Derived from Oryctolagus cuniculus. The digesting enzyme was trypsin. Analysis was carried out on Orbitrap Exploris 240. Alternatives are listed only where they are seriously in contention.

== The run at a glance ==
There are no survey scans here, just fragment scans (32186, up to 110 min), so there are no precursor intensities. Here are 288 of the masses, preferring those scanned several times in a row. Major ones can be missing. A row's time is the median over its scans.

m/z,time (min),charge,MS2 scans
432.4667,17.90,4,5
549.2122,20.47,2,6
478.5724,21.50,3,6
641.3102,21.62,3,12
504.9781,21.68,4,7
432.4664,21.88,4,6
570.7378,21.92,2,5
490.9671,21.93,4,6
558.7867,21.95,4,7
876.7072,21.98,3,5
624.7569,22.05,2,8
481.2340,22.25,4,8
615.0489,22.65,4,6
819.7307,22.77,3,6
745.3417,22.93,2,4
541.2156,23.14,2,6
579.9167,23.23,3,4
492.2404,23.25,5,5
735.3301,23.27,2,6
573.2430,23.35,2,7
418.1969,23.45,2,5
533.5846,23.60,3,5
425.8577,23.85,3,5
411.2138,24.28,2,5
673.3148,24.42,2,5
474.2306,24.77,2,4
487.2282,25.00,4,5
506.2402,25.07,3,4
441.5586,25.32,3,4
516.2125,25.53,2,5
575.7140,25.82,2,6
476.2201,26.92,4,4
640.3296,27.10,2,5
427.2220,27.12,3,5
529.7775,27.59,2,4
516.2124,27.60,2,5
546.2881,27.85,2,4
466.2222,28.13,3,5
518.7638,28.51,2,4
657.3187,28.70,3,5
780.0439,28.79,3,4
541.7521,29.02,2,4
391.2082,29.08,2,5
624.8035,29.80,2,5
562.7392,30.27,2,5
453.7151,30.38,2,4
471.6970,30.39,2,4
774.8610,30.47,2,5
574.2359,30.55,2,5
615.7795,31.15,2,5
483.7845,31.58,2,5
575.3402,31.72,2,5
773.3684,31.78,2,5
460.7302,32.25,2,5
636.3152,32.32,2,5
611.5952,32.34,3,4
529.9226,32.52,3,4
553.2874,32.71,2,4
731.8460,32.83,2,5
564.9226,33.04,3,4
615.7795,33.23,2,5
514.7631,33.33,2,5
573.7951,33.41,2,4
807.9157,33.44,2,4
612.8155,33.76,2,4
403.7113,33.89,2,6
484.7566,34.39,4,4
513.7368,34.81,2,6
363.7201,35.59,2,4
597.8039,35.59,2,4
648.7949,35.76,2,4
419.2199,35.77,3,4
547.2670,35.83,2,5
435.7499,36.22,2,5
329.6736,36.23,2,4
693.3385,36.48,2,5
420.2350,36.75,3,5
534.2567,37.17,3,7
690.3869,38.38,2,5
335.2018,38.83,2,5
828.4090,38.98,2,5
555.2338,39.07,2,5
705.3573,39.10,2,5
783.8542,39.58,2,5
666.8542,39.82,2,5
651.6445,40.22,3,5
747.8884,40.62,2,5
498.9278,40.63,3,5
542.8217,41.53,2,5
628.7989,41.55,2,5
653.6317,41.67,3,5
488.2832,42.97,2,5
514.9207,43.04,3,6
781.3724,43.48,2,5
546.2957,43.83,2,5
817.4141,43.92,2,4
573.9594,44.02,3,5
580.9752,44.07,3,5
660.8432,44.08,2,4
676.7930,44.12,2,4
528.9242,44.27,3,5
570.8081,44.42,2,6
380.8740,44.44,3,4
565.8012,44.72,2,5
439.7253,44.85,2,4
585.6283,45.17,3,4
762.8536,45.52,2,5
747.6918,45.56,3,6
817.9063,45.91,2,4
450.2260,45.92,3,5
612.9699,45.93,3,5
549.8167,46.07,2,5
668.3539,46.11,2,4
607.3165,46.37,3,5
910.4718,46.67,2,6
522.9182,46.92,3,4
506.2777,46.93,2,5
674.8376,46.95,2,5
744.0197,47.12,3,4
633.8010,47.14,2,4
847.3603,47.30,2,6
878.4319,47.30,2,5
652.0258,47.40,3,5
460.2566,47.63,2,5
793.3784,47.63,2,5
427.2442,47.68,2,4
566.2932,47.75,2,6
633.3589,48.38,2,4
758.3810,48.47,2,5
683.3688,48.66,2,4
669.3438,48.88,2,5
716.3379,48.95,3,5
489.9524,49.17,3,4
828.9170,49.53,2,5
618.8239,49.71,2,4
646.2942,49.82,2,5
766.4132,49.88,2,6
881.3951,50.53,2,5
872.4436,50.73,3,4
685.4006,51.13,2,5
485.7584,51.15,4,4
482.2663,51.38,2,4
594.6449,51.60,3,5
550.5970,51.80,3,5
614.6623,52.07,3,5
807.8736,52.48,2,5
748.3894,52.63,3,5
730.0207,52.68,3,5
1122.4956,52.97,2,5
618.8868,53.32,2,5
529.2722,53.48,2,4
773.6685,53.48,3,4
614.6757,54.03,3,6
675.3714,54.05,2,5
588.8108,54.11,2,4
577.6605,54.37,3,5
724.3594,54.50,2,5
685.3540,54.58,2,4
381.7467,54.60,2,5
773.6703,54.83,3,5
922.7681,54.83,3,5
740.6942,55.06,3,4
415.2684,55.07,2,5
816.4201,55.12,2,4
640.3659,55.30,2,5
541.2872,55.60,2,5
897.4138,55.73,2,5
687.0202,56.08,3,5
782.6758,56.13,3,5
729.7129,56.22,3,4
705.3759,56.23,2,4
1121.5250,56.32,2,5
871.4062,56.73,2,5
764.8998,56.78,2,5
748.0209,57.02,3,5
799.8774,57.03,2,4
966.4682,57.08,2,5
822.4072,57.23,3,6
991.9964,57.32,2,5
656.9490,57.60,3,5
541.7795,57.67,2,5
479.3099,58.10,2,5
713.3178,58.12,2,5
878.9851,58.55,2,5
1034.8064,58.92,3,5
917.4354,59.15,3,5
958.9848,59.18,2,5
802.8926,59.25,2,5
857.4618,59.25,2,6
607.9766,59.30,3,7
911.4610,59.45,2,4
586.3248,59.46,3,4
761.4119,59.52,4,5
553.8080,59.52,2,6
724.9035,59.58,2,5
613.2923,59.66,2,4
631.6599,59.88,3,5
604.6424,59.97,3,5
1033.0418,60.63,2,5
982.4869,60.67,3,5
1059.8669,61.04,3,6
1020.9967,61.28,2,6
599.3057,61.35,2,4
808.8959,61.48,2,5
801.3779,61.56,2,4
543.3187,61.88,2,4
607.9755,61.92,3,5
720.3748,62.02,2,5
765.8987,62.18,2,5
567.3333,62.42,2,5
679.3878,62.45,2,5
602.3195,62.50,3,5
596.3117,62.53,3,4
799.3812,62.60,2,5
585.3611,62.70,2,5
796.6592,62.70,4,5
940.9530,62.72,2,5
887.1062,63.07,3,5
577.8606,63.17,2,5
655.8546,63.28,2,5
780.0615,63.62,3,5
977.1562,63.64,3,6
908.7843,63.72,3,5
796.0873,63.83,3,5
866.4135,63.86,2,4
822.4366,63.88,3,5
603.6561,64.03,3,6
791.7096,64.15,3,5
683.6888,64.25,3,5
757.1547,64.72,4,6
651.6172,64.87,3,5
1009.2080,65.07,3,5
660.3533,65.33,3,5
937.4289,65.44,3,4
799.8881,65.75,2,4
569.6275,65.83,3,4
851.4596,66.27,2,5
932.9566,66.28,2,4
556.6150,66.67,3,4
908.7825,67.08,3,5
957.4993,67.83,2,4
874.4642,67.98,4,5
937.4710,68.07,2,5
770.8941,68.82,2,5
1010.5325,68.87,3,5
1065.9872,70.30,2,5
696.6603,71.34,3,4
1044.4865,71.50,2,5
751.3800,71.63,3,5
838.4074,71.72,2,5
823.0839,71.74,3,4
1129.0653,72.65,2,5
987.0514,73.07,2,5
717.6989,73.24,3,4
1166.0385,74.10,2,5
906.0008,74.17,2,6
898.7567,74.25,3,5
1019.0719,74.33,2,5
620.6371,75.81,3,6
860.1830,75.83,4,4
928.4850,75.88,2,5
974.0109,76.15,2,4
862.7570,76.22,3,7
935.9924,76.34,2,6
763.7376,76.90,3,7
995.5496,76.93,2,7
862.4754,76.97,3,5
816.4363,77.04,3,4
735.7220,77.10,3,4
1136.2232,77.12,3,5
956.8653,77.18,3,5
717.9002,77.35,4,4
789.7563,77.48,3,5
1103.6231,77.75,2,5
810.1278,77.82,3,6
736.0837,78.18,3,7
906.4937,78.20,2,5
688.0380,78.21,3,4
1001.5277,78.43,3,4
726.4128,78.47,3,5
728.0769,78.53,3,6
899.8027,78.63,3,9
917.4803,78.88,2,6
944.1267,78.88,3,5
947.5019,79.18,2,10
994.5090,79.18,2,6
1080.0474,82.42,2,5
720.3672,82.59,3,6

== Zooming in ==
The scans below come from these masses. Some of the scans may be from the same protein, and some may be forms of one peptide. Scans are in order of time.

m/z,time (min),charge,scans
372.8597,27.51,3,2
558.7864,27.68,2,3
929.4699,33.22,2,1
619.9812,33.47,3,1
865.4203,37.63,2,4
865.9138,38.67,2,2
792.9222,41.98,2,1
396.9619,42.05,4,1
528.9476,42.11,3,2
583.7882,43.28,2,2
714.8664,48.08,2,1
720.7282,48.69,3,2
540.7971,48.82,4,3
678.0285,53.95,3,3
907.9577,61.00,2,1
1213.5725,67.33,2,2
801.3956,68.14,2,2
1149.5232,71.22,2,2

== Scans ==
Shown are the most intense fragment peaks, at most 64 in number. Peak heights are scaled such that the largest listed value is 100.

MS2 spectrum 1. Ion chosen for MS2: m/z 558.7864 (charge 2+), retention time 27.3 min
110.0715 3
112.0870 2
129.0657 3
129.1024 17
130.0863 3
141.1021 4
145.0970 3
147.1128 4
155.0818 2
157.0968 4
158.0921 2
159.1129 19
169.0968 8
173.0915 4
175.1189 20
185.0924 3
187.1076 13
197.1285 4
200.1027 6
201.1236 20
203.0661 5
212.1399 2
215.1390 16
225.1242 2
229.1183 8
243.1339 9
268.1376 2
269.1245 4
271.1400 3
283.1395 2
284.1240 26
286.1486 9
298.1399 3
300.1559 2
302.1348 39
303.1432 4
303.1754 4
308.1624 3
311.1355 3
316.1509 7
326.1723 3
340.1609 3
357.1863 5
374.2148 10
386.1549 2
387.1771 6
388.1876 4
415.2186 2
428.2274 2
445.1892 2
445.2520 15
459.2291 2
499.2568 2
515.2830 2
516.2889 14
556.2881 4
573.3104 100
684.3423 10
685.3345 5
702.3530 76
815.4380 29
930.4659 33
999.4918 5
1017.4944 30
Ion assignments:
- 175.1189: y1 +R
- 303.1754: y2 +Q
- 374.2148: y3 +A
- 445.2520: y4 +A
- 516.2889: y5 +A
- 573.3104: y6 +G
- 702.3530: y7 +E
- 815.4380: y8 +L
- 930.4659: y9 +D
- 1017.4944: y10 +S
- 187.1076: b2 +VS
- 302.1348: b3 +D
- 415.2186: b4 +L
- 158.0921: y1-NH3
- 286.1486: y2-NH3
- 357.1863: y3-NH3
- 428.2274: y4-NH3
- 556.2881: y6-NH3
- 684.3423: y7-H2O
- 999.4918: y10-H2O
- 169.0968: b2-H2O
- 284.1240: b3-H2O
- 159.1129: a2
- 129.0657: internal GA
- 200.1027: internal AQ
- 201.1236: internal DL-CO
- 203.0661: internal SD
- 215.1390: internal LE-CO
- 225.1242: internal LE-H2O
- 229.1183: internal DL
- 243.1339: internal LE
- 271.1400: internal AAQ
- 298.1399: internal SDL-H2O
- 300.1559: internal LEG
- 316.1509: internal SDL
- 112.0870: Imm-R-NH3
Match: VSDLEGAAAQR - high, 99%

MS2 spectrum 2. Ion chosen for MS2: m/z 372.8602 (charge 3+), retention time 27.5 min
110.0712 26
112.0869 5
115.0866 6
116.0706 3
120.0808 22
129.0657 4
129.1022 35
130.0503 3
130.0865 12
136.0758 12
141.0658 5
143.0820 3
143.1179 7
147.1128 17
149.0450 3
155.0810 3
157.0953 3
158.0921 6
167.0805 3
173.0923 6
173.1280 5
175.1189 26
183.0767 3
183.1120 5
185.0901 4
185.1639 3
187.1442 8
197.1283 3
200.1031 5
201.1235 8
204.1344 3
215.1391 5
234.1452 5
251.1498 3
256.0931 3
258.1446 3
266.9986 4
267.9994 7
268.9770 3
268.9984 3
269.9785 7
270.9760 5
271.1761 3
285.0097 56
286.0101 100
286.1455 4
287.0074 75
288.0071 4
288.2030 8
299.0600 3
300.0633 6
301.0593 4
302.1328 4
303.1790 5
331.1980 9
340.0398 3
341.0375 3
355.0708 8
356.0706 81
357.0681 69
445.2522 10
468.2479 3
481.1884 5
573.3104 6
The same neutral mass as scan 1, at another charge and at about the same time. Shared peaks include scan 1's b3, y1, y2, y4 and y6.
Ion assignments:
- 175.1189: y1 +R
- 303.1790: y2 +Q
- 445.2522: y4 +AA
- 573.3104: y6 +GA
- 302.1328: b3 +VSD
- 158.0921: y1-NH3
- 112.0869: Imm-R-NH3
Match: VSDLEGAAAQR - fairly high, 90%

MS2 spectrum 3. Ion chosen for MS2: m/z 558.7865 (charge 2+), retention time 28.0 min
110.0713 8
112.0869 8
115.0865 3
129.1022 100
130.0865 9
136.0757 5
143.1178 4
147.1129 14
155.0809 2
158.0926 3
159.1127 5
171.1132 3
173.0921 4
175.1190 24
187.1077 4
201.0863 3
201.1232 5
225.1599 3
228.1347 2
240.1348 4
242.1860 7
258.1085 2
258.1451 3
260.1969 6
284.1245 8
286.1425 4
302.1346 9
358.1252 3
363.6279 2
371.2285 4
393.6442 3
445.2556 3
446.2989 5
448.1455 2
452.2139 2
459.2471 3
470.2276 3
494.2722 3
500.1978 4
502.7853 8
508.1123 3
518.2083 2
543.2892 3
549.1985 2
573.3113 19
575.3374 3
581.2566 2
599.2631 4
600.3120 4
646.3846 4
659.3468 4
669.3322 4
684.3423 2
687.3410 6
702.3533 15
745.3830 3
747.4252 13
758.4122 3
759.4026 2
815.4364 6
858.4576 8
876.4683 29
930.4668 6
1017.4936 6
Same precursor as scan 1. The peaks in common include that scan's b3, y1, y4, y6, y7, y8, y9 and y10.
Ion assignments:
- 175.1190: y1 +R
- 445.2556: y4 +AAQ
- 573.3113: y6 +GA
- 702.3533: y7 +E
- 815.4364: y8 +L
- 930.4668: y9 +D
- 1017.4936: y10 +S
- 187.1077: b2 +VS
- 302.1346: b3 +D
- 158.0926: y1-NH3
- 684.3423: y7-H2O
- 284.1245: b3-H2O
- 159.1127: a2
- 258.1085: internal EGA
- 112.0869: Imm-R-NH3
Match: VSDLEGAAAQR - high, 99%
Further peaks fit a co-eluting peptide: LKETAESVLK, 2+, precursor 559.33. Ions: y1 147.1129, b2 242.1860, y2 260.1969, b3 371.2285, y4 446.2989, y5 575.3374, y7 747.4252, b8 858.4576, y8 876.4683

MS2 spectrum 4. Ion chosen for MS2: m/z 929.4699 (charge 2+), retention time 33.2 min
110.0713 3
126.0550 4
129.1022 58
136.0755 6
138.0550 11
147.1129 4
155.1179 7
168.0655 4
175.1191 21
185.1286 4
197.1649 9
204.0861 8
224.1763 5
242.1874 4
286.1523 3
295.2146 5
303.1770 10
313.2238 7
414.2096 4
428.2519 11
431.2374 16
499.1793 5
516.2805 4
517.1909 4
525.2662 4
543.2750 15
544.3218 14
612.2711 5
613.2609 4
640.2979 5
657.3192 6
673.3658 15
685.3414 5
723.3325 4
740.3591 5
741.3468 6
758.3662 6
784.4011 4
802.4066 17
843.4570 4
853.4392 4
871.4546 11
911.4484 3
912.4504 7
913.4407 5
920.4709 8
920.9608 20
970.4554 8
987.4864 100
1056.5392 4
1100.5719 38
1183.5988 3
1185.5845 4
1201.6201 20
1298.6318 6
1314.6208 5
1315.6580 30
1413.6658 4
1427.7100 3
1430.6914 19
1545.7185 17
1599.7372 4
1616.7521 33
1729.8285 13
Ion assignments:
- 175.1191: y1 +R
- 303.1770: y2 +Q
- 431.2374: y3 +Q
- 544.3218: y4 +I
- 673.3658: y5 +E
- 802.4066: y6 +E
- 987.4864: y8 +GQ
- 1100.5719: y9 +I
- 1201.6201: y10 +T
- 1315.6580: y11 +N
- 1430.6914: y12 +D
- 1545.7185: y13 +D
- 1616.7521: y14 +A
- 1729.8285: y15 +L
- 242.1874: b2 +KL
- 313.2238: b3 +A
- 428.2519: b4 +D
- 543.2750: b5 +D
- 657.3192: b6 +N
- 758.3662: b7 +T
- 871.4546: b8 +I
- 1056.5392: b10 +GQ
- 1185.5845: b11 +E
- 1314.6208: b12 +E
- 1427.7100: b13 +I
- 286.1523: y2-NH3
- 414.2096: y3-NH3
- 784.4011: y6-H2O
- 912.4504: y7-H2O
- 913.4407: y7-NH3
- 970.4554: y8-NH3
- 1183.5988: y10-H2O
- 1298.6318: y11-NH3
- 1413.6658: y12-NH3
- 1599.7372: y14-NH3
- 224.1763: b2-H2O
- 295.2146: b3-H2O
- 525.2662: b5-H2O
- 640.2979: b6-NH3
- 740.3591: b7-H2O
- 741.3468: b7-NH3
- 853.4392: b8-H2O
- 911.4484: b9-NH3
- 843.4570: a8
- 920.4709: prec-H2O++
- 920.9608: prec-NH3++
- 185.1286: internal LA
Match: KLADDNTIGQEEIQQR - high, 99%

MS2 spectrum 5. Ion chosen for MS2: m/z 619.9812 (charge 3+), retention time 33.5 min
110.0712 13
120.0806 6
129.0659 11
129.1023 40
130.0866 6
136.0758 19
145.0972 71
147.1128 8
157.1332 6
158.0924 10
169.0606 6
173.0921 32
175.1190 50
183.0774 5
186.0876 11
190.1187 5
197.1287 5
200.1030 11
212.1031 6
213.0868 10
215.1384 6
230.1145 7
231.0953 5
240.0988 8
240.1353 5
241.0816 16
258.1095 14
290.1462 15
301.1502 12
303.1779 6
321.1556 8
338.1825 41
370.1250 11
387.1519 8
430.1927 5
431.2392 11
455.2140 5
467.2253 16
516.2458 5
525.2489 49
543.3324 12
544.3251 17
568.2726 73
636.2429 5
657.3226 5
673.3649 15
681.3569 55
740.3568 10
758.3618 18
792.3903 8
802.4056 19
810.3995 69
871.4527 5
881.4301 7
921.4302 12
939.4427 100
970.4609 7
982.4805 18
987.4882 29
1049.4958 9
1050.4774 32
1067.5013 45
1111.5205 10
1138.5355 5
The same neutral mass as scan 4, in a different charge state and at about the same time. Recurring here: scan 4's b8, y1, y2, y3, y4, y5, y6 and y8.
Ion assignments:
- 175.1190: y1 +R
- 303.1779: y2 +Q
- 431.2392: y3 +Q
- 544.3251: y4 +I
- 673.3649: y5 +E
- 802.4056: y6 +E
- 987.4882: y8 +GQ
- 657.3226: b6
- 758.3618: b7 +T
- 871.4527: b8 +I
- 158.0924: y1-NH3
- 970.4609: y8-NH3
- 740.3568: b7-H2O
Match: KLADDNTIGQEEIQQR - high, 99%

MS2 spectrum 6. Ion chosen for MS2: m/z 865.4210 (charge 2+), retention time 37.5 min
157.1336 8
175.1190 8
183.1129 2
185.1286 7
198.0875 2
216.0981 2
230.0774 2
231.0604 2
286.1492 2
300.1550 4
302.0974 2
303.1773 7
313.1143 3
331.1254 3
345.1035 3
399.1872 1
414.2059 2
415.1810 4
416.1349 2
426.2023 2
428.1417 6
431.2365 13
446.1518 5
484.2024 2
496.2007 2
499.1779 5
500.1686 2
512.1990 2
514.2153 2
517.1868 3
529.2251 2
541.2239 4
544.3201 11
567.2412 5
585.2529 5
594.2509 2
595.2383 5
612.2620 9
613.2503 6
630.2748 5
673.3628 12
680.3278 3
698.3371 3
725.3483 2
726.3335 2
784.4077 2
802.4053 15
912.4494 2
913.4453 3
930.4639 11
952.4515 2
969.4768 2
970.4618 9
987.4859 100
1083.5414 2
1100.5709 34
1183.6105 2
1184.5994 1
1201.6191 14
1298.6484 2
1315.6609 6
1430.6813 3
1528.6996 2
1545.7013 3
Against scan 5, the neutral mass is about 128.09 Da lighter. Shared peaks include that scan's y1, y2, y3, y4, y5, y6 and y8. Moved by the same mass: that scan's b6 to 529.2251 (b5 here), b7 to 630.2748 (b6 here).
Ion assignments:
- 175.1190: y1 +R
- 303.1773: y2 +Q
- 431.2365: y3 +Q
- 544.3201: y4 +I
- 673.3628: y5 +E
- 802.4053: y6 +E
- 930.4639: y7 +Q
- 987.4859: y8 +G
- 1100.5709: y9 +I
- 1201.6191: y10 +T
- 1315.6609: y11 +N
- 1430.6813: y12 +D
- 1545.7013: y13 +D
- 185.1286: b2 +LA
- 300.1550: b3 +D
- 415.1810: b4 +D
- 529.2251: b5 +N
- 630.2748: b6 +T
- 286.1492: y2-NH3
- 414.2059: y3-NH3
- 912.4494: y7-H2O
- 913.4453: y7-NH3
- 969.4768: y8-H2O
- 970.4618: y8-NH3
- 1083.5414: y9-NH3
- 1183.6105: y10-H2O
- 1184.5994: y10-NH3
- 1528.6996: y13-NH3
- 512.1990: b5-NH3
- 612.2620: b6-H2O
- 613.2503: b6-NH3
- 725.3483: b7-H2O
- 726.3335: b7-NH3
- 157.1336: a2
- 198.0875: internal NT-H2O
- 216.0981: internal NT
- 230.0774: internal DN
- 231.0604: internal DD
- 302.0974: internal ADD
- 313.1143: internal DNT-H2O
- 331.1254: internal DNT
- 345.1035: internal DDN
- 446.1518: internal DDNT
Match: LADDNTIGQEEIQQR - high, 99%

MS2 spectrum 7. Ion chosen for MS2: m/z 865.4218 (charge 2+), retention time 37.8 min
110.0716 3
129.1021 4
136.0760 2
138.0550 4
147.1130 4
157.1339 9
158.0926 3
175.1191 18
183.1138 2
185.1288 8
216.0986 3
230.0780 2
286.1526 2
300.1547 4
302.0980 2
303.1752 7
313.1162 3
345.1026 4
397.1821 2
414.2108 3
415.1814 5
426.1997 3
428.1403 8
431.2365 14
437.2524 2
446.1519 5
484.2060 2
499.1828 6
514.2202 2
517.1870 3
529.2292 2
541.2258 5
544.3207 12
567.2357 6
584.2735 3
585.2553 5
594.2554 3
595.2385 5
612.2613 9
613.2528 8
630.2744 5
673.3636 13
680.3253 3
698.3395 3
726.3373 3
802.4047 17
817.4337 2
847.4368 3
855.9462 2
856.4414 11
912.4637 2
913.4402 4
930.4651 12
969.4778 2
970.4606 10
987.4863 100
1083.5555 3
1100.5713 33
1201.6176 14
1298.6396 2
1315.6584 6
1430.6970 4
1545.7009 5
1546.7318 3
Same precursor as scan 6 and at about the same time. The peaks in common include scan 6's y5, y6, y7, y8, y9, y10, y11 and y12.
Ion assignments:
- 175.1191: y1 +R
- 303.1752: y2 +Q
- 431.2365: y3 +Q
- 544.3207: y4 +I
- 673.3636: y5 +E
- 802.4047: y6 +E
- 930.4651: y7 +Q
- 987.4863: y8 +G
- 1100.5713: y9 +I
- 1201.6176: y10 +T
- 1315.6584: y11 +N
- 1430.6970: y12 +D
- 185.1288: b2 +LA
- 300.1547: b3 +D
- 415.1814: b4 +D
- 529.2292: b5 +N
- 630.2744: b6 +T
- 158.0926: y1-NH3
- 286.1526: y2-NH3
- 414.2108: y3-NH3
- 913.4402: y7-NH3
- 969.4778: y8-H2O
- 970.4606: y8-NH3
- 1298.6396: y11-NH3
- 612.2613: b6-H2O
- 613.2528: b6-NH3
- 726.3373: b7-NH3
- 157.1339: a2
- 216.0986: internal NT
- 230.0780: internal DN
- 302.0980: internal ADD
- 345.1026: internal DDN
- 446.1519: internal DDNT
Match: LADDNTIGQEEIQQR - high, 99%

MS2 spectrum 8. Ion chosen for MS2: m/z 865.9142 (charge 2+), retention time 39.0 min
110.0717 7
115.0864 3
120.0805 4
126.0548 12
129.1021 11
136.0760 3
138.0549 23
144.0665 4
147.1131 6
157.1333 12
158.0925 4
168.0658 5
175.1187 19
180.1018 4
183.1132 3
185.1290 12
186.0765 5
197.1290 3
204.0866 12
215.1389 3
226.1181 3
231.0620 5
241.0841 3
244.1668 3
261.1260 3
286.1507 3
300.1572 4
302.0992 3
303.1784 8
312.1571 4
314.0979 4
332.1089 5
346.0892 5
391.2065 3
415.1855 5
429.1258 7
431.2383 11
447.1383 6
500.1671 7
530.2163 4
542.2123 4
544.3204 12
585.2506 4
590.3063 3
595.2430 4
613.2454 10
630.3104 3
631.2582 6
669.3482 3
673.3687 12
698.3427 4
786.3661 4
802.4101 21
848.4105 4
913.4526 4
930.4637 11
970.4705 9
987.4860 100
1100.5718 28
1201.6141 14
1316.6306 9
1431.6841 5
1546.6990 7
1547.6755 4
Against scan 7, this peptide measures about 0.98 Da heavier. The peaks in common include that scan's y3, y4, y5, y6, y7, y8, y9 and y10. Moved by the same mass: scan 7's b5 to 530.2163, b6 to 631.2582, y11 to 1316.6306, y12 to 1431.6841.
Ion assignments:
- 175.1187: y1 +R
- 303.1784: y2 +Q
- 431.2383: y3 +Q
- 544.3204: y4 +I
- 673.3687: y5 +E
- 802.4101: y6 +E
- 930.4637: y7 +Q
- 987.4860: y8 +G
- 1100.5718: y9 +I
- 1201.6141: y10 +T
- 1316.6306: y11 +N[Deamidated]
- 1431.6841: y12 +D
- 1546.6990: y13 +D
- 185.1290: b2 +LA
- 300.1572: b3 +D
- 415.1855: b4 +D
- 530.2163: b5 +N[Deamidated]
- 631.2582: b6 +T
- 158.0925: y1-NH3
- 286.1507: y2-NH3
- 913.4526: y7-NH3
- 970.4705: y8-NH3
- 613.2454: b6-H2O
- 157.1333: a2
- 197.1290: internal TI-H2O
- 215.1389: internal TI
- 231.0620: internal DD
- 302.0992: internal ADD
- 314.0979: internal DN[Deamidated]T-H2O
- 332.1089: internal DN[Deamidated]T
- 346.0892: internal DDN[Deamidated]
- 447.1383: internal DDN[Deamidated]T
Match: LADDN[Deamidated]TIGQEEIQQR - high, 99%

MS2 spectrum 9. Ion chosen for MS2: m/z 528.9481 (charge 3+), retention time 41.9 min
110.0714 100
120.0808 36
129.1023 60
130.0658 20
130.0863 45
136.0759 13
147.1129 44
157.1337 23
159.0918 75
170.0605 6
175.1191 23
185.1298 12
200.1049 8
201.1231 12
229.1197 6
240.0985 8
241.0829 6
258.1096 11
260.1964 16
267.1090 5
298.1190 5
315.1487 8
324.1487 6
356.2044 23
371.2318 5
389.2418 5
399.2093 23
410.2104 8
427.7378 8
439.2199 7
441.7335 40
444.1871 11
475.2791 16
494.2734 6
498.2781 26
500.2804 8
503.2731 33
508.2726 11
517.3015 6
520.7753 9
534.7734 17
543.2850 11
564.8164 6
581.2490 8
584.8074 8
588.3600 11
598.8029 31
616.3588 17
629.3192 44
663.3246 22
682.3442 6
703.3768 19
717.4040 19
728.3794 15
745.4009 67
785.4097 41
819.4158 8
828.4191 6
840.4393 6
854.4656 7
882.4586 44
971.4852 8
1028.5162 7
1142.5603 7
Ion assignments:
- 147.1129: y1 +K
- 260.1964: y2 +L
- 389.2418: y3 +E
- 517.3015: y4 +Q
- 703.3768: y5 +W
- 840.4393: y6 +H
- 356.2044: b3 +RAQ
- 503.2731: b4 +F
- 616.3588: b5 +L
- 745.4009: b6 +E
- 882.4586: b7 +H
- 441.7335: b7++
- 534.7734: b8++ +W
- 598.8029: b9++ +Q
- 663.3246: b10++ +E
- 129.1023: y1-H2O
- 130.0863: y1-NH3
- 371.2318: y3-H2O
- 728.3794: b6-NH3
- 475.2791: a4
- 588.3600: a5
- 717.4040: a6
- 854.4656: a7
- 200.1049: internal AQ
- 240.0985: internal QE-H2O
- 258.1096: internal QE
- 267.1090: internal EH
- 315.1487: internal WQ
- 324.1487: internal HW
- 444.1871: internal WQE
- 581.2490: internal EHWQ
- 110.0714: Imm-H
- 120.0808: Imm-F
- 159.0918: Imm-W
Match: RAQFLEHWQELK - high, 99%

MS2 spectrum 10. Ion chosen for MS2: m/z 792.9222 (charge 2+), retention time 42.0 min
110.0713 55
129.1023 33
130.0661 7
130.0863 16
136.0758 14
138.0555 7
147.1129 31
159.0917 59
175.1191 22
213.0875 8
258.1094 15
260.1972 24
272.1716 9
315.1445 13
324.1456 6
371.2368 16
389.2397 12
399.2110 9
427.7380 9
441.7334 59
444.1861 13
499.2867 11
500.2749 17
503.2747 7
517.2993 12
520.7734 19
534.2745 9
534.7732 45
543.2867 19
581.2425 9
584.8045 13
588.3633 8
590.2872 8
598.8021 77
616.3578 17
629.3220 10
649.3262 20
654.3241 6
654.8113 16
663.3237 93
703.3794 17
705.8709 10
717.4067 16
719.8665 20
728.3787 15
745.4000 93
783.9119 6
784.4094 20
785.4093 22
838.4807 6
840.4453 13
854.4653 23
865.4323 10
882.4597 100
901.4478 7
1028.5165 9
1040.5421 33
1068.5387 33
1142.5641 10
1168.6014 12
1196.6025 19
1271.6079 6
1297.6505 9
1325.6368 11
The same neutral mass as scan 9, at another charge and at about the same time. The peaks in common include scan 9's b9++, b10++, y1, y2, y3, y4, y5 and y6.
Ion assignments:
- 147.1129: y1 +K
- 260.1972: y2 +L
- 389.2397: y3 +E
- 517.2993: y4 +Q
- 703.3794: y5 +W
- 840.4453: y6 +H
- 503.2747: b4
- 616.3578: b5 +L
- 745.4000: b6 +E
- 882.4597: b7 +H
- 441.7334: b7++
- 1068.5387: b8 +W
- 534.7732: b8++
- 1196.6025: b9 +Q
- 598.8021: b9++
- 1325.6368: b10 +E
- 663.3237: b10++
- 719.8665: b11++ +L
- 129.1023: y1-H2O
- 130.0863: y1-NH3
- 499.2867: y4-H2O
- 500.2749: y4-NH3
- 728.3787: b6-NH3
- 865.4323: b7-NH3
- 590.2872: b9-NH3++
- 654.3241: b10-H2O++
- 654.8113: b10-NH3++
- 588.3633: a5
- 717.4067: a6
- 854.4653: a7
- 1040.5421: a8
- 1168.6014: a9
- 1297.6505: a10
- 783.9119: prec-H2O++
- 784.4094: prec-NH3++
- 258.1094: internal QE
- 315.1445: internal WQ
- 324.1456: internal HW
- 444.1861: internal WQE
- 110.0713: Imm-H
- 159.0917: Imm-W
Match: RAQFLEHWQELK - fairly high, 90%
Further peaks fit a co-eluting peptide: LAQENGWGVMVSHR, 2+, precursor 792.39. Ions: y1 175.1191, y3 399.2110, y5 629.3220, y7 785.4093, y9 1028.5165

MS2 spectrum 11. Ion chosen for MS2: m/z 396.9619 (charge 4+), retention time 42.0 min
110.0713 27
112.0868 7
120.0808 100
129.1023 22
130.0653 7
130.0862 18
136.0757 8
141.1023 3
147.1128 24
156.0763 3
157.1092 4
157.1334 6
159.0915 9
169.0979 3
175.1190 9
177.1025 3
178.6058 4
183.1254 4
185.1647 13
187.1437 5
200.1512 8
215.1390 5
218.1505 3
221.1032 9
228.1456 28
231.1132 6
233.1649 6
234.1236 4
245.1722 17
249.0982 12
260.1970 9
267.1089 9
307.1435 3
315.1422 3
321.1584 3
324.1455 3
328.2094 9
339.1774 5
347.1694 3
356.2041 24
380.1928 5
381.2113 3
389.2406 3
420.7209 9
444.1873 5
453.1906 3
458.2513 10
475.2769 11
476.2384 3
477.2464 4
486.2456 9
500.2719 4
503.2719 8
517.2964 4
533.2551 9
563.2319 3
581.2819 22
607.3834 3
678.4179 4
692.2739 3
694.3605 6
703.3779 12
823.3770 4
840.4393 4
Same neutral mass as scan 9, at another charge and at about the same time. Recurring here: that scan's b3, b4, y1, y2, y3, y4, y5 and y6.
Ion assignments:
- 147.1128: y1 +K
- 260.1970: y2 +L
- 389.2406: y3 +E
- 517.2964: y4 +Q
- 703.3779: y5 +W
- 840.4393: y6 +H
- 420.7209: y6++
- 228.1456: b2 +RA
- 356.2041: b3 +Q
- 178.6058: b3++
- 503.2719: b4 +F
- 129.1023: y1-H2O
- 130.0862: y1-NH3
- 500.2719: y4-NH3
- 476.2384: y7-H2O++
- 339.1774: b3-NH3
- 486.2456: b4-NH3
- 200.1512: a2
- 328.2094: a3
- 475.2769: a4
- 249.0982: internal EH-H2O
- 267.1089: internal EH
- 324.1455: internal HW
- 347.1694: internal AQF
- 380.1928: internal LEH
- 444.1873: internal WQE
- 453.1906: internal EHW
- 110.0713: Imm-H
- 112.0868: Imm-R-NH3
- 120.0808: Imm-F
- 159.0915: Imm-W
Match: RAQFLEHWQELK - high, 99%

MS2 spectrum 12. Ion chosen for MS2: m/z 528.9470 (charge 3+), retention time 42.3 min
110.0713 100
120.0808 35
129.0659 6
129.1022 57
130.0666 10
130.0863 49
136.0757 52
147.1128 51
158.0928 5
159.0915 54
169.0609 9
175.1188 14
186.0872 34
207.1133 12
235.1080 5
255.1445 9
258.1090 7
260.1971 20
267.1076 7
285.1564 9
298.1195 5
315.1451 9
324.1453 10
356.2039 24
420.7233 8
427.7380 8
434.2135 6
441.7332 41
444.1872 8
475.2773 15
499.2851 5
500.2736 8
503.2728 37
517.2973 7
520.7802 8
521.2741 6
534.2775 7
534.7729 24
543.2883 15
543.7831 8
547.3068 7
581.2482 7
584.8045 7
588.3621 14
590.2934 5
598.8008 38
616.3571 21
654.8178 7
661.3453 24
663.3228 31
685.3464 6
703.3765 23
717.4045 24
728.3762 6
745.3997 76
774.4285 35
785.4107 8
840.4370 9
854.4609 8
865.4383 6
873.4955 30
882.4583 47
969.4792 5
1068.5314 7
Same neutral mass as scan 11, at another charge and at about the same time. The peaks in common include that scan's b3, b4, y1, y2, y4, y5, y6 and y6++.
Ion assignments:
- 147.1128: y1 +K
- 260.1971: y2 +L
- 517.2973: y4 +QE
- 703.3765: y5 +W
- 840.4370: y6 +H
- 420.7233: y6++
- 969.4792: y7 +E
- 356.2039: b3 +RAQ
- 503.2728: b4 +F
- 616.3571: b5 +L
- 745.3997: b6 +E
- 882.4583: b7 +H
- 441.7332: b7++
- 1068.5314: b8 +W
- 534.7729: b8++
- 598.8008: b9++ +Q
- 663.3228: b10++ +E
- 129.1022: y1-H2O
- 130.0863: y1-NH3
- 499.2851: y4-H2O
- 500.2736: y4-NH3
- 728.3762: b6-NH3
- 865.4383: b7-NH3
- 590.2934: b9-NH3++
- 475.2773: a4
- 588.3621: a5
- 717.4045: a6
- 854.4609: a7
- 258.1090: internal QE
- 267.1076: internal EH
- 315.1451: internal WQ
- 324.1453: internal HW
- 444.1872: internal WQE
- 581.2482: internal EHWQ
- 110.0713: Imm-H
- 120.0808: Imm-F
- 159.0915: Imm-W
Match: RAQFLEHWQELK - high, 99%
Further peaks fit a co-eluting peptide: GQVLNIQMR, 2+, precursor 529.79. Ions: y1 175.1188, b2 186.0872, b3 285.1564, y5 661.3453, y6 774.4285, y7 873.4955

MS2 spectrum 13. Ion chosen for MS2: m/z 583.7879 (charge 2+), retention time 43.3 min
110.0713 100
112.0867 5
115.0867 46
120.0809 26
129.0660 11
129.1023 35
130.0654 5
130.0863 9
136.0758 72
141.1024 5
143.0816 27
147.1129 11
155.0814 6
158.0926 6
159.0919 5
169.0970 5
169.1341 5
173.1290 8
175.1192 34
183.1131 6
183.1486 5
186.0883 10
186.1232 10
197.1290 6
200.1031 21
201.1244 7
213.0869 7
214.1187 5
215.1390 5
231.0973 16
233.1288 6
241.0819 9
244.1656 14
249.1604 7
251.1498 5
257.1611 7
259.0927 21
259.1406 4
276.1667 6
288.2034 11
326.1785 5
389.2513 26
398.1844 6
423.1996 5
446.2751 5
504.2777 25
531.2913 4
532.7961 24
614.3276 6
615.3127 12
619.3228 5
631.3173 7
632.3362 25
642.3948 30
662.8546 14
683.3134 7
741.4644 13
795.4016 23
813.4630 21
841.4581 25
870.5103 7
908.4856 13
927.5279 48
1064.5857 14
Ion assignments:
- 175.1192: y1 +R
- 276.1667: y2 +T
- 389.2513: y3 +L
- 504.2777: y4 +N[Deamidated]
- 632.3362: y5 +Q
- 795.4016: y6 +Y
- 908.4856: y7 +L
- 259.0927: b2 +EE
- 158.0926: y1-NH3
- 259.1406: y2-NH3
- 614.3276: y5-H2O
- 615.3127: y5-NH3
- 241.0819: b2-H2O
- 231.0973: a2
- 112.0867: Imm-R-NH3
- 136.0758: Imm-Y
Match: EELYQN[Deamidated]LTR - high, 99%

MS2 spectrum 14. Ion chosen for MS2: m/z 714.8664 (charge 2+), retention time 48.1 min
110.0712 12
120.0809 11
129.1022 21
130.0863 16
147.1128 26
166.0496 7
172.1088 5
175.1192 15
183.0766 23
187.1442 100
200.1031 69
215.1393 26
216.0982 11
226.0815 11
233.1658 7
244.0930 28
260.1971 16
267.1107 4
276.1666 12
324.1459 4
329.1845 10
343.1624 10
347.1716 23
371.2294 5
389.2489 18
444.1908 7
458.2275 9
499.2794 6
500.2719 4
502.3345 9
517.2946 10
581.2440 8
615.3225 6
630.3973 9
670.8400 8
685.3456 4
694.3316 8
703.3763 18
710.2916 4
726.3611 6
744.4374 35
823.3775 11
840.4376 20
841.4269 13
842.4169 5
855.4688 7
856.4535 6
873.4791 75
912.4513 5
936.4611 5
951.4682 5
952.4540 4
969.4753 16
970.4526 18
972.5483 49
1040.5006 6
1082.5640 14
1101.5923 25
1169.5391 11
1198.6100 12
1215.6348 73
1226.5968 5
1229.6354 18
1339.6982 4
Compared with scan 11, this peptide measures about 156.10 Da lighter. Shared peaks include that scan's y1, y2, y4, y5 and y6. Moved by the same mass: scan 11's b3 to 200.1031 (b2 here), b4 to 347.1716 (b3 here).
Ion assignments:
- 147.1128: y1 +K
- 260.1971: y2 +L
- 517.2946: y4 +QE
- 703.3763: y5 +W
- 840.4376: y6 +H
- 969.4753: y7 +E
- 1082.5640: y8 +L
- 1229.6354: y9 +F
- 615.3225: y9++
- 200.1031: b2 +AQ
- 347.1716: b3 +F
- 726.3611: b6 +LEH
- 912.4513: b7 +W
- 1040.5006: b8 +Q
- 1169.5391: b9 +E
- 129.1022: y1-H2O
- 130.0863: y1-NH3
- 371.2294: y3-H2O
- 500.2719: y4-NH3
- 951.4682: y7-H2O
- 952.4540: y7-NH3
- 1339.6982: y10-H2O
- 670.8400: y10-NH3++
- 183.0766: b2-NH3
- 172.1088: a2
- 444.1908: internal WQE
- 581.2440: internal EHWQ
- 110.0712: Imm-H
- 120.0809: Imm-F
Match: AQFLEHWQELK - high, 99%

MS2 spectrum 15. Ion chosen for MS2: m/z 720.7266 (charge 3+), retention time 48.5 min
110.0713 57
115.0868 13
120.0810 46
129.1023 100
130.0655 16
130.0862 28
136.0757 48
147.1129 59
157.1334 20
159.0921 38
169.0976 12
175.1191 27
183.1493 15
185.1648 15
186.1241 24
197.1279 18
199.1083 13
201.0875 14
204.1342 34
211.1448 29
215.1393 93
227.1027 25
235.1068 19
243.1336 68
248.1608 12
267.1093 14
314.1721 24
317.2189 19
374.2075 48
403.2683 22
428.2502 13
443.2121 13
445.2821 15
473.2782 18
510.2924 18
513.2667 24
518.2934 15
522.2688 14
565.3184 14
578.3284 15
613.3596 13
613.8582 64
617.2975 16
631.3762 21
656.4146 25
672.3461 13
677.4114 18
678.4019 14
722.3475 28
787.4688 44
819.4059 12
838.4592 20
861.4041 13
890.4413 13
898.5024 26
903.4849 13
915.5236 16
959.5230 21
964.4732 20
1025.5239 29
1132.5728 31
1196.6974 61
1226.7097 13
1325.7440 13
Ion assignments:
- 147.1129: y1 +K
- 403.2683: y4 +AGK
- 518.2934: y5 +D
- 631.3762: y6 +L
- 787.4688: y8 +GV
- 915.5236: y9 +Q
- 1196.6974: y12 +PAI
- 1325.7440: y13 +E
- 959.5230: y19++
- 243.1336: b2 +LE
- 314.1721: b3 +A
- 443.2121: b4 +E
- 964.4732: b9
- 1132.5728: b11 +PA
- 129.1023: y1-H2O
- 130.0862: y1-NH3
- 613.3596: y6-H2O
- 898.5024: y9-NH3
- 522.2688: b10-H2O++
- 215.1393: a2
- 110.0713: Imm-H
Match: LEAELAAHEPAIQGVLDAGKK - high, 99%

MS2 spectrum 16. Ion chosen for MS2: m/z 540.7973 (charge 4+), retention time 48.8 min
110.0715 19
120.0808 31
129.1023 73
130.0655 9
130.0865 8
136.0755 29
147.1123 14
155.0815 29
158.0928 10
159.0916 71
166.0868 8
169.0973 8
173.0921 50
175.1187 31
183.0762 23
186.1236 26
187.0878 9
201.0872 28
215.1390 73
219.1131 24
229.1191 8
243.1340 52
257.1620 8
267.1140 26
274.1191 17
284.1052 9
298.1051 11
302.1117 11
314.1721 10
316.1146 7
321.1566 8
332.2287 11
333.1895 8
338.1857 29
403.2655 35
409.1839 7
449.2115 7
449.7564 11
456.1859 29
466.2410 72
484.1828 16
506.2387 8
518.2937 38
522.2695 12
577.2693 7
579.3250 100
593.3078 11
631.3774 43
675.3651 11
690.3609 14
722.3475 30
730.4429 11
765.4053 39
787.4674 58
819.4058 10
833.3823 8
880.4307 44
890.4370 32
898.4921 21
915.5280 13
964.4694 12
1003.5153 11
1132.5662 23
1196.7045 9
The same neutral mass as scan 15, at another charge and at about the same time. Recurring here: that scan's b11, y1, y4, y5, y6, y8, y9 and y12.
Ion assignments:
- 147.1123: y1 +K
- 332.2287: y3 +GK
- 403.2655: y4 +A
- 518.2937: y5 +D
- 631.3774: y6 +L
- 730.4429: y7 +V
- 787.4674: y8 +G
- 915.5280: y9 +Q
- 1196.7045: y12 +PAI
- 243.1340: b2 +LE
- 314.1721: b3 +A
- 964.4694: b9
- 1132.5662: b11 +PA
- 765.4053: b15++
- 129.1023: y1-H2O
- 130.0865: y1-NH3
- 898.4921: y9-NH3
- 449.7564: y9-NH3++
- 522.2695: b10-H2O++
- 215.1390: a2
- 257.1620: internal AGK
- 409.1839: internal AAHE
- 110.0715: Imm-H
Match: LEAELAAHEPAIQGVLDAGKK - high, 99%
Further peaks fit a co-eluting peptide: EADWLQYR, 2+, precursor 540.76. Ions: y1 175.1187, b2 201.0872, b3 316.1146, y3 466.2410, y4 579.3250, y6 880.4307

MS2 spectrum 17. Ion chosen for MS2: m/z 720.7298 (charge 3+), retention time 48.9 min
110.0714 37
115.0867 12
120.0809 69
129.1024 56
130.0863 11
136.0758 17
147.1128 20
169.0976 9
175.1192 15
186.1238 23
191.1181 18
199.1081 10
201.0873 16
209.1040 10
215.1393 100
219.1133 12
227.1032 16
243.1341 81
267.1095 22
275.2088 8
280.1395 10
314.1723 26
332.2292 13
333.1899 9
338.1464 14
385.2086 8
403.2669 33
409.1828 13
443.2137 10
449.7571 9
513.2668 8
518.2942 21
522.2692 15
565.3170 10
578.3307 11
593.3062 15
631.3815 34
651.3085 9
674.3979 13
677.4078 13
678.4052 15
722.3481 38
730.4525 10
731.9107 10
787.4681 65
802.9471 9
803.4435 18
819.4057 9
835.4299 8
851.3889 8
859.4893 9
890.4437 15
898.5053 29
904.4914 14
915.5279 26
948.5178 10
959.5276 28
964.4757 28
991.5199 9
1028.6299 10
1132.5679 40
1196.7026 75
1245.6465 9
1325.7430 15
Same neutral mass as scan 16, at another charge and at about the same time. Recurring here: scan 16's y3, y4, y5, y6, y7, y8, y9 and y12.
Ion assignments:
- 147.1128: y1 +K
- 275.2088: y2 +K
- 332.2292: y3 +G
- 403.2669: y4 +A
- 518.2942: y5 +D
- 631.3815: y6 +L
- 730.4525: y7 +V
- 787.4681: y8 +G
- 915.5279: y9 +Q
- 1196.7026: y12 +PAI
- 1325.7430: y13 +E
- 731.9107: y14++ +H
- 802.9471: y16++ +AA
- 859.4893: y17++ +L
- 959.5276: y19++ +AE
- 243.1341: b2 +LE
- 314.1723: b3 +A
- 443.2137: b4 +E
- 835.4299: b8
- 964.4757: b9 +E
- 1132.5679: b11 +PA
- 1245.6465: b12 +I
- 129.1024: y1-H2O
- 130.0863: y1-NH3
- 898.5053: y9-NH3
- 449.7571: y9-NH3++
- 522.2692: b10-H2O++
- 215.1393: a2
- 169.0976: internal PA
- 186.1238: internal GK
- 199.1081: internal EP-CO
- 201.0873: internal EA
- 209.1040: internal AH
- 227.1032: internal EP
- 267.1095: internal HE
- 280.1395: internal AAH
- 338.1464: internal AHE
- 385.2086: internal AELA
- 409.1828: internal AAHE
- 110.0714: Imm-H
Match: LEAELAAHEPAIQGVLDAGKK - high, 99%

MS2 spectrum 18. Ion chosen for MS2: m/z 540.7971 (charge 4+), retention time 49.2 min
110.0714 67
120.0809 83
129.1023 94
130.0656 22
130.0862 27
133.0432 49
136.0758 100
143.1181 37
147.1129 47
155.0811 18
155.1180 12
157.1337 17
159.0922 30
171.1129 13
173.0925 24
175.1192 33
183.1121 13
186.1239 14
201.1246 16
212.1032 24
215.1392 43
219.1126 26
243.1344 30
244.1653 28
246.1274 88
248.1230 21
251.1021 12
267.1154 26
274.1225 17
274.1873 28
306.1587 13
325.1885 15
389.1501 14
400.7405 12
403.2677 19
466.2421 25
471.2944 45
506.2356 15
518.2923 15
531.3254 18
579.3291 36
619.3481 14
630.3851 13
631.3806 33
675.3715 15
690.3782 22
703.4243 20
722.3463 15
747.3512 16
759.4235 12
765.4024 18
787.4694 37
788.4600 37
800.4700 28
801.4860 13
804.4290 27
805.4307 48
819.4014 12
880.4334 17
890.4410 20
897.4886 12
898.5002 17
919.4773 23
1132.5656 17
Same precursor as scan 16 and at about the same time. Recurring here: that scan's b2, b11, b15++, y1, y4, y5, y6 and y8.
Ion assignments:
- 147.1129: y1 +K
- 403.2677: y4 +AGK
- 518.2923: y5 +D
- 631.3806: y6 +L
- 787.4694: y8 +GV
- 243.1344: b2 +LE
- 1132.5656: b11
- 765.4024: b15++
- 129.1023: y1-H2O
- 130.0862: y1-NH3
- 898.5002: y9-NH3
- 215.1392: a2
- 110.0714: Imm-H
Match: LEAELAAHEPAIQGVLDAGKK - fairly high, 90%

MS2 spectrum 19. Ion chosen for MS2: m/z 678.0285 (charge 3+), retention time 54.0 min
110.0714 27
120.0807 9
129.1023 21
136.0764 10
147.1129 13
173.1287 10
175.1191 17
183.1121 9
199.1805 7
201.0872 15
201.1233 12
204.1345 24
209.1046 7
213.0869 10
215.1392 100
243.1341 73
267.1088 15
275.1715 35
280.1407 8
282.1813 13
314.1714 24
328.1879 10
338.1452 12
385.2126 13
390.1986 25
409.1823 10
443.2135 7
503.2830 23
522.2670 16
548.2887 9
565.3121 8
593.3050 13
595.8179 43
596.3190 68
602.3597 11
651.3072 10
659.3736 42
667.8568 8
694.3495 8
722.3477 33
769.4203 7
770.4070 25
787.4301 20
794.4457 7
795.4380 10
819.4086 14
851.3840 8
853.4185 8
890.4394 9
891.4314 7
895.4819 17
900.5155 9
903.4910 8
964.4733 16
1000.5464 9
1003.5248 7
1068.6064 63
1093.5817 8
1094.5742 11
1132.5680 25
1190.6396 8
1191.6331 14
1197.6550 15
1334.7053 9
Compared with scan 15, this peptide measures about 128.09 Da lighter. Recurring here: scan 15's b2, b3, b4, b9, b11 and y1. Shifted by that mass: that scan's y4 to 275.1715 (y3 here), y5 to 390.1986 (y4 here), y6 to 503.2830 (y5 here), y8 to 659.3736 (y7 here), y9 to 787.4301 (y8 here).
Ion assignments:
- 147.1129: y1 +K
- 204.1345: y2 +G
- 275.1715: y3 +A
- 390.1986: y4 +D
- 503.2830: y5 +L
- 659.3736: y7 +GV
- 787.4301: y8 +Q
- 900.5155: y9 +I
- 1068.6064: y11 +PA
- 1197.6550: y12 +E
- 1334.7053: y13 +H
- 667.8568: y13++
- 795.4380: y16++ +LAA
- 895.4819: y18++ +AE
- 243.1341: b2 +LE
- 314.1714: b3 +A
- 443.2135: b4 +E
- 964.4733: b9
- 1132.5680: b11 +PA
- 129.1023: y1-H2O
- 769.4203: y8-H2O
- 770.4070: y8-NH3
- 385.2126: y8-H2O++
- 522.2670: b10-H2O++
- 215.1392: a2
- 201.0872: internal EA
- 209.1046: internal AH
- 267.1088: internal HE
- 280.1407: internal AAH
- 282.1813: internal PAI
- 328.1879: internal VLD
- 338.1452: internal AHE
- 409.1823: internal AAHE
- 110.0714: Imm-H
Match: LEAELAAHEPAIQGVLDAGK - high, 99%

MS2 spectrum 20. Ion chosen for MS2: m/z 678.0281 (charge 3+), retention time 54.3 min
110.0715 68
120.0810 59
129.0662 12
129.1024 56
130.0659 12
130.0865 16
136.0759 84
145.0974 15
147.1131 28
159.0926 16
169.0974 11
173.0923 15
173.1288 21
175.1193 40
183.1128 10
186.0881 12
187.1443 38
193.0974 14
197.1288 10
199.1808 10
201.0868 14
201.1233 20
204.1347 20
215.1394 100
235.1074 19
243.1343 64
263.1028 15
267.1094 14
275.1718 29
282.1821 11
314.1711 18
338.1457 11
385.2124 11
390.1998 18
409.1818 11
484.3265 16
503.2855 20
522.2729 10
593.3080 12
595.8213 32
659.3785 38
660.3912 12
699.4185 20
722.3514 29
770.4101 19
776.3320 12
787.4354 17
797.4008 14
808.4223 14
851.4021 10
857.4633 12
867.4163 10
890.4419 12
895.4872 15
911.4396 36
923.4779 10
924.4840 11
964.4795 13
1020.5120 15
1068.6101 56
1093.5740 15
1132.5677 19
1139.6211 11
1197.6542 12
Same precursor as scan 19 and at about the same time. Shared peaks include that scan's y3, y4, y5, y7, y8, y11, y12 and y18++.
Ion assignments:
- 147.1131: y1 +K
- 204.1347: y2 +G
- 275.1718: y3 +A
- 390.1998: y4 +D
- 503.2855: y5 +L
- 659.3785: y7 +GV
- 787.4354: y8 +Q
- 1068.6101: y11 +PAI
- 1197.6542: y12 +E
- 895.4872: y18++
- 243.1343: b2 +LE
- 314.1711: b3 +A
- 964.4795: b9
- 1132.5677: b11 +PA
- 129.1024: y1-H2O
- 130.0865: y1-NH3
- 770.4101: y8-NH3
- 385.2124: y8-H2O++
- 215.1394: a2
- 129.0662: internal AG
- 169.0974: internal PA
- 173.0923: internal EA-CO
- 186.0881: internal QG
- 201.0868: internal EA
- 267.1094: internal HE
- 282.1821: internal PAI
- 338.1457: internal AHE
- 409.1818: internal AAHE
- 110.0715: Imm-H
Match: LEAELAAHEPAIQGVLDAGK - high, 99%

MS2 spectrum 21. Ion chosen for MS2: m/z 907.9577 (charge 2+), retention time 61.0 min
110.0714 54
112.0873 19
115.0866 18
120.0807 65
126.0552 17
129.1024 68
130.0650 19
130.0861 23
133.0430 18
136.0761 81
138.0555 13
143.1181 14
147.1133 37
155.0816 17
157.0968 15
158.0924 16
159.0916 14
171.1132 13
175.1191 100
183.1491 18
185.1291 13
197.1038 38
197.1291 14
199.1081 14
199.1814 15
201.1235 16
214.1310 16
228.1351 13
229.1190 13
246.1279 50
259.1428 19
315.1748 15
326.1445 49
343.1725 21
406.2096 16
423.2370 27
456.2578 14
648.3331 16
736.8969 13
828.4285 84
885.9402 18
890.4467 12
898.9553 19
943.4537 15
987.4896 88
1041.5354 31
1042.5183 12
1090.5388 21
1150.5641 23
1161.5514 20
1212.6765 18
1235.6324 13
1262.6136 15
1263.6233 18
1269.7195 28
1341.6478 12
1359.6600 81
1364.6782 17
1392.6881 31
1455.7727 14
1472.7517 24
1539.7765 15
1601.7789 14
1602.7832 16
Ion assignments:
- 175.1191: y1 +R
- 423.2370: y3 +FT
- 828.4285: y6 +YIE
- 943.4537: y7 +D
- 1090.5388: y8 +F
- 1161.5514: y9 +A
- 1262.6136: y10 +T
- 1359.6600: y11 +P
- 1472.7517: y12 +L
- 1601.7789: y13 +E
- 214.1310: b2 +GR
- 343.1725: b3 +E
- 456.2578: b4 +L
- 987.4896: b9
- 1150.5641: b10 +Y
- 1263.6233: b11 +I
- 1392.6881: b12 +E
- 1539.7765: b13 +F
- 158.0924: y1-NH3
- 259.1428: y2-NH3
- 406.2096: y3-NH3
- 648.3331: y5-NH3
- 1341.6478: y11-H2O
- 197.1038: b2-NH3
- 326.1445: b3-NH3
- 315.1748: a3
- 898.9553: prec-H2O++
- 171.1132: internal PT-CO
- 199.1081: internal PT
- 112.0873: Imm-R-NH3
- 120.0807: Imm-F
- 136.0761: Imm-Y
- 1602.7832: y13 iso1
Match: GRELPTAFDYIEFTR - high, 99%

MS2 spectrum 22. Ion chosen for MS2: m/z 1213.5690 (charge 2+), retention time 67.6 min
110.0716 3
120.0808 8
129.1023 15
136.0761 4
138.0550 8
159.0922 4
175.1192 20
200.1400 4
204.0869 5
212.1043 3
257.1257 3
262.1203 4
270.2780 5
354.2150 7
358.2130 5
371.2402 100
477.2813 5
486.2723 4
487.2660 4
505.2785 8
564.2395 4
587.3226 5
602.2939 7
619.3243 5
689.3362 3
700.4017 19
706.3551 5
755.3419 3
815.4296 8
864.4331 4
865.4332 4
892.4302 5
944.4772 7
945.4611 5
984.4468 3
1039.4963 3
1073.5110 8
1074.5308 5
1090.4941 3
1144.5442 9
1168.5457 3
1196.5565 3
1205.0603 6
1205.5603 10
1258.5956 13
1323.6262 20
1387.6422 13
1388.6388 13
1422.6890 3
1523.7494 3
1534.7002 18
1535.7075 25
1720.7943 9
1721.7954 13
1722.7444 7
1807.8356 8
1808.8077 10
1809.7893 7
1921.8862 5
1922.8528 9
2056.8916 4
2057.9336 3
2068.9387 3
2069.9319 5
Ion assignments:
- 175.1192: y1 +R
- 371.2402: y3 +PV
- 486.2723: y4 +D
- 587.3226: y5 +T
- 700.4017: y6 +L
- 815.4296: y7 +D
- 944.4772: y8 +E
- 1073.5110: y9 +E
- 1144.5442: y10 +A
- 1258.5956: y11 +N
- 1387.6422: y12 +E
- 1534.7002: y13 +F
- 1720.7943: y14 +W
- 1807.8356: y15 +S
- 1921.8862: y16 +N
- 2068.9387: y17 +F
- 200.1400: b2 +KA
- 358.2130: b4 +SA
- 505.2785: b5 +F
- 619.3243: b6 +N
- 706.3551: b7 +S
- 892.4302: b8 +W
- 1039.4963: b9 +F
- 1168.5457: b10 +E
- 354.2150: y3-NH3
- 487.2660: b5-H2O
- 602.2939: b6-NH3
- 689.3362: b7-NH3
- 1922.8528: b17-H2O
- 477.2813: a5
- 1205.0603: prec-NH3++
- 262.1203: internal FN
- 120.0808: Imm-F
- 159.0922: Imm-W
- 1205.5603: prec-NH3++ iso1
- 1388.6388: y12 iso1
- 1535.7075: y13 iso1
- 1721.7954: y14 iso1
- 2069.9319: y17 iso1
Match: KASAFNSWFENAEEDLTDPVR - high, 99%

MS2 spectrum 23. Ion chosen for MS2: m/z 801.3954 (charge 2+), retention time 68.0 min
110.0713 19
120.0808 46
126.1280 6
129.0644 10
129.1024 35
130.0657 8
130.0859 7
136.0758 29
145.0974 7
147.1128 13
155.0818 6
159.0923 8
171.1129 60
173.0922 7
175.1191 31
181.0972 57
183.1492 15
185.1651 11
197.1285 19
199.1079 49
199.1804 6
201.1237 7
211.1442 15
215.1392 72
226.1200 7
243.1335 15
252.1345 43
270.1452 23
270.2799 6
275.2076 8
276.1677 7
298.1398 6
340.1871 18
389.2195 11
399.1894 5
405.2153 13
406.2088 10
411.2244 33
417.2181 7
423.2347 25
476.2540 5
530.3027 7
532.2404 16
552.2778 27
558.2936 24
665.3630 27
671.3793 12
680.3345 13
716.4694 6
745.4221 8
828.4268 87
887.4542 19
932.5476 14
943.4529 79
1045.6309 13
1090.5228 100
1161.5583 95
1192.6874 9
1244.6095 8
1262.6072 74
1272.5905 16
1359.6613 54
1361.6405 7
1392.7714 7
Relative to scan 21, this peptide measures about 213.12 Da lighter. Recurring here: that scan's y1, y3, y6, y7, y8, y9, y10 and y11. Moved by the same mass: that scan's b4 to 243.1335 (b2 here).
Ion assignments:
- 175.1191: y1 +R
- 276.1677: y2 +T
- 423.2347: y3 +F
- 552.2778: y4 +E
- 665.3630: y5 +I
- 828.4268: y6 +Y
- 943.4529: y7 +D
- 1090.5228: y8 +F
- 1161.5583: y9 +A
- 1262.6072: y10 +T
- 1359.6613: y11 +P
- 680.3345: y11++
- 243.1335: b2 +EL
- 340.1871: b3 +P
- 406.2088: y3-NH3
- 215.1392: a2
- 145.0974: internal TA-CO
- 155.0818: internal TA-H2O
- 171.1129: internal PT-CO
- 173.0922: internal TA
- 181.0972: internal PT-H2O
- 183.1492: internal LP-CO
- 199.1079: internal PT
- 211.1442: internal LP
- 252.1345: internal PTA-H2O
- 270.1452: internal PTA
- 532.2404: internal PTAFD
- 120.0808: Imm-F
- 136.0758: Imm-Y
Match: ELPTAFDYIEFTR - high, 99%

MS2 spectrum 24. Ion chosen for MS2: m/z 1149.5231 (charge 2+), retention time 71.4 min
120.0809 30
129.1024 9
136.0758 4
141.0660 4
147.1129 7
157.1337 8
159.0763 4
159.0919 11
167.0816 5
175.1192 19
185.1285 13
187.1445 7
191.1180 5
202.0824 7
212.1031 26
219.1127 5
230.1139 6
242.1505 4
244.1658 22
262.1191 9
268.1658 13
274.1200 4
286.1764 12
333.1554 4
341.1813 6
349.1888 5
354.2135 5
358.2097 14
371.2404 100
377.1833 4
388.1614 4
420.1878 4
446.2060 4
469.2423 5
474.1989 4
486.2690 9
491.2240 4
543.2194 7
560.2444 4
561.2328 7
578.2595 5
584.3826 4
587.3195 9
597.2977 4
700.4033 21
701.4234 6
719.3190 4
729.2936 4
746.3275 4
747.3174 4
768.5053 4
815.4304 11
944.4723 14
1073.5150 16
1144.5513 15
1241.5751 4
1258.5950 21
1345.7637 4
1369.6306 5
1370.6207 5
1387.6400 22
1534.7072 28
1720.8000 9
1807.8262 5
Relative to scan 22, the neutral mass is about 128.09 Da lighter. Recurring here: that scan's y8, y9, y10, y11, y12, y13, y14 and y15. Shifted by that mass: that scan's b4 to 230.1139 (b3 here), b5 to 377.1833 (b4 here), b6 to 491.2240 (b5 here), b7 to 578.2595 (b6 here).
Ion assignments:
- 175.1192: y1 +R
- 371.2404: y3 +PV
- 486.2690: y4 +D
- 587.3195: y5 +T
- 700.4033: y6 +L
- 815.4304: y7 +D
- 944.4723: y8 +E
- 1073.5150: y9 +E
- 1144.5513: y10 +A
- 1258.5950: y11 +N
- 1387.6400: y12 +E
- 1534.7072: y13 +F
- 1720.8000: y14 +W
- 1807.8262: y15 +S
- 159.0763: b2 +AS
- 230.1139: b3 +A
- 377.1833: b4 +F
- 491.2240: b5 +N
- 578.2595: b6 +S
- 354.2135: y3-NH3
- 469.2423: y4-NH3
- 1241.5751: y11-NH3
- 1369.6306: y12-H2O
- 1370.6207: y12-NH3
- 141.0660: b2-H2O
- 212.1031: b3-H2O
- 474.1989: b5-NH3
- 560.2444: b6-H2O
- 561.2328: b6-NH3
- 746.3275: b7-H2O
- 747.3174: b7-NH3
- 349.1888: a4
- 191.1180: internal AF-CO
- 202.0824: internal NS
- 219.1127: internal AF
- 262.1191: internal FN
- 274.1200: internal SW
- 333.1554: internal AFN
- 388.1614: internal NSW
- 420.1878: internal SAFN
- 120.0809: Imm-F
- 159.0919: Imm-W
Match: ASAFNSWFENAEEDLTDPVR - high, 99%
Further peaks fit a co-eluting peptide: LATLGGSQALGLDNEIGNFEVGKEFDALLINPK, 3+, precursor 1148.61. Ions: y1 147.1129, b2 185.1285, y2 244.1658, b3 286.1764, y3 358.2097, y5 584.3826, y7 768.5053

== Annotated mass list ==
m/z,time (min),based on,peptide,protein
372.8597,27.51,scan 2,VSDLEGAAAQR,SPTAN1
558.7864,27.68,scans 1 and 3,VSDLEGAAAQR,SPTAN1
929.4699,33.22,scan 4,KLADDNTIGQEEIQQR,SPTAN1
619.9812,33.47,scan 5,KLADDNTIGQEEIQQR,SPTAN1
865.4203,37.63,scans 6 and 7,LADDNTIGQEEIQQR,SPTAN1
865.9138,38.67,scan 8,LADDN[Deamidated]TIGQEEIQQR,SPTAN1
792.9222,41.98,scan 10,RAQFLEHWQELK,SPTAN1
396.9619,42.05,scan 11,RAQFLEHWQELK,SPTAN1
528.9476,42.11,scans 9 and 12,RAQFLEHWQELK,SPTAN1
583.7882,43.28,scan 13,EELYQN[Deamidated]LTR,SPTAN1
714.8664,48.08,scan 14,AQFLEHWQELK,SPTAN1
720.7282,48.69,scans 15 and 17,LEAELAAHEPAIQGVLDAGKK,SPTAN1
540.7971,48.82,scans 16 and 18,LEAELAAHEPAIQGVLDAGKK,SPTAN1
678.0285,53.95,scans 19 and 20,LEAELAAHEPAIQGVLDAGK,SPTAN1
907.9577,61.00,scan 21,GRELPTAFDYIEFTR,SPTAN1
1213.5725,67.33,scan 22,KASAFNSWFENAEEDLTDPVR,SPTAN1
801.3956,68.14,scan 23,ELPTAFDYIEFTR,SPTAN1
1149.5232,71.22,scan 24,ASAFNSWFENAEEDLTDPVR,SPTAN1

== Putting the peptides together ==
- Scans 1, 2, 3, 4, 5, 6, 7, 8, 9, 10, 11, 12, 13, 14, 15, 16, 17, 18, 19, 20, 21, 22, 23 and 24: 12 peptides of Spectrin alpha chain, non-erythrocytic 1 (SPTAN1, G1T346). These scans cover residues 1857-1904, 2006-2016, 2147-2167, 2496-2504 and 2522-2536 of its 2541 residues.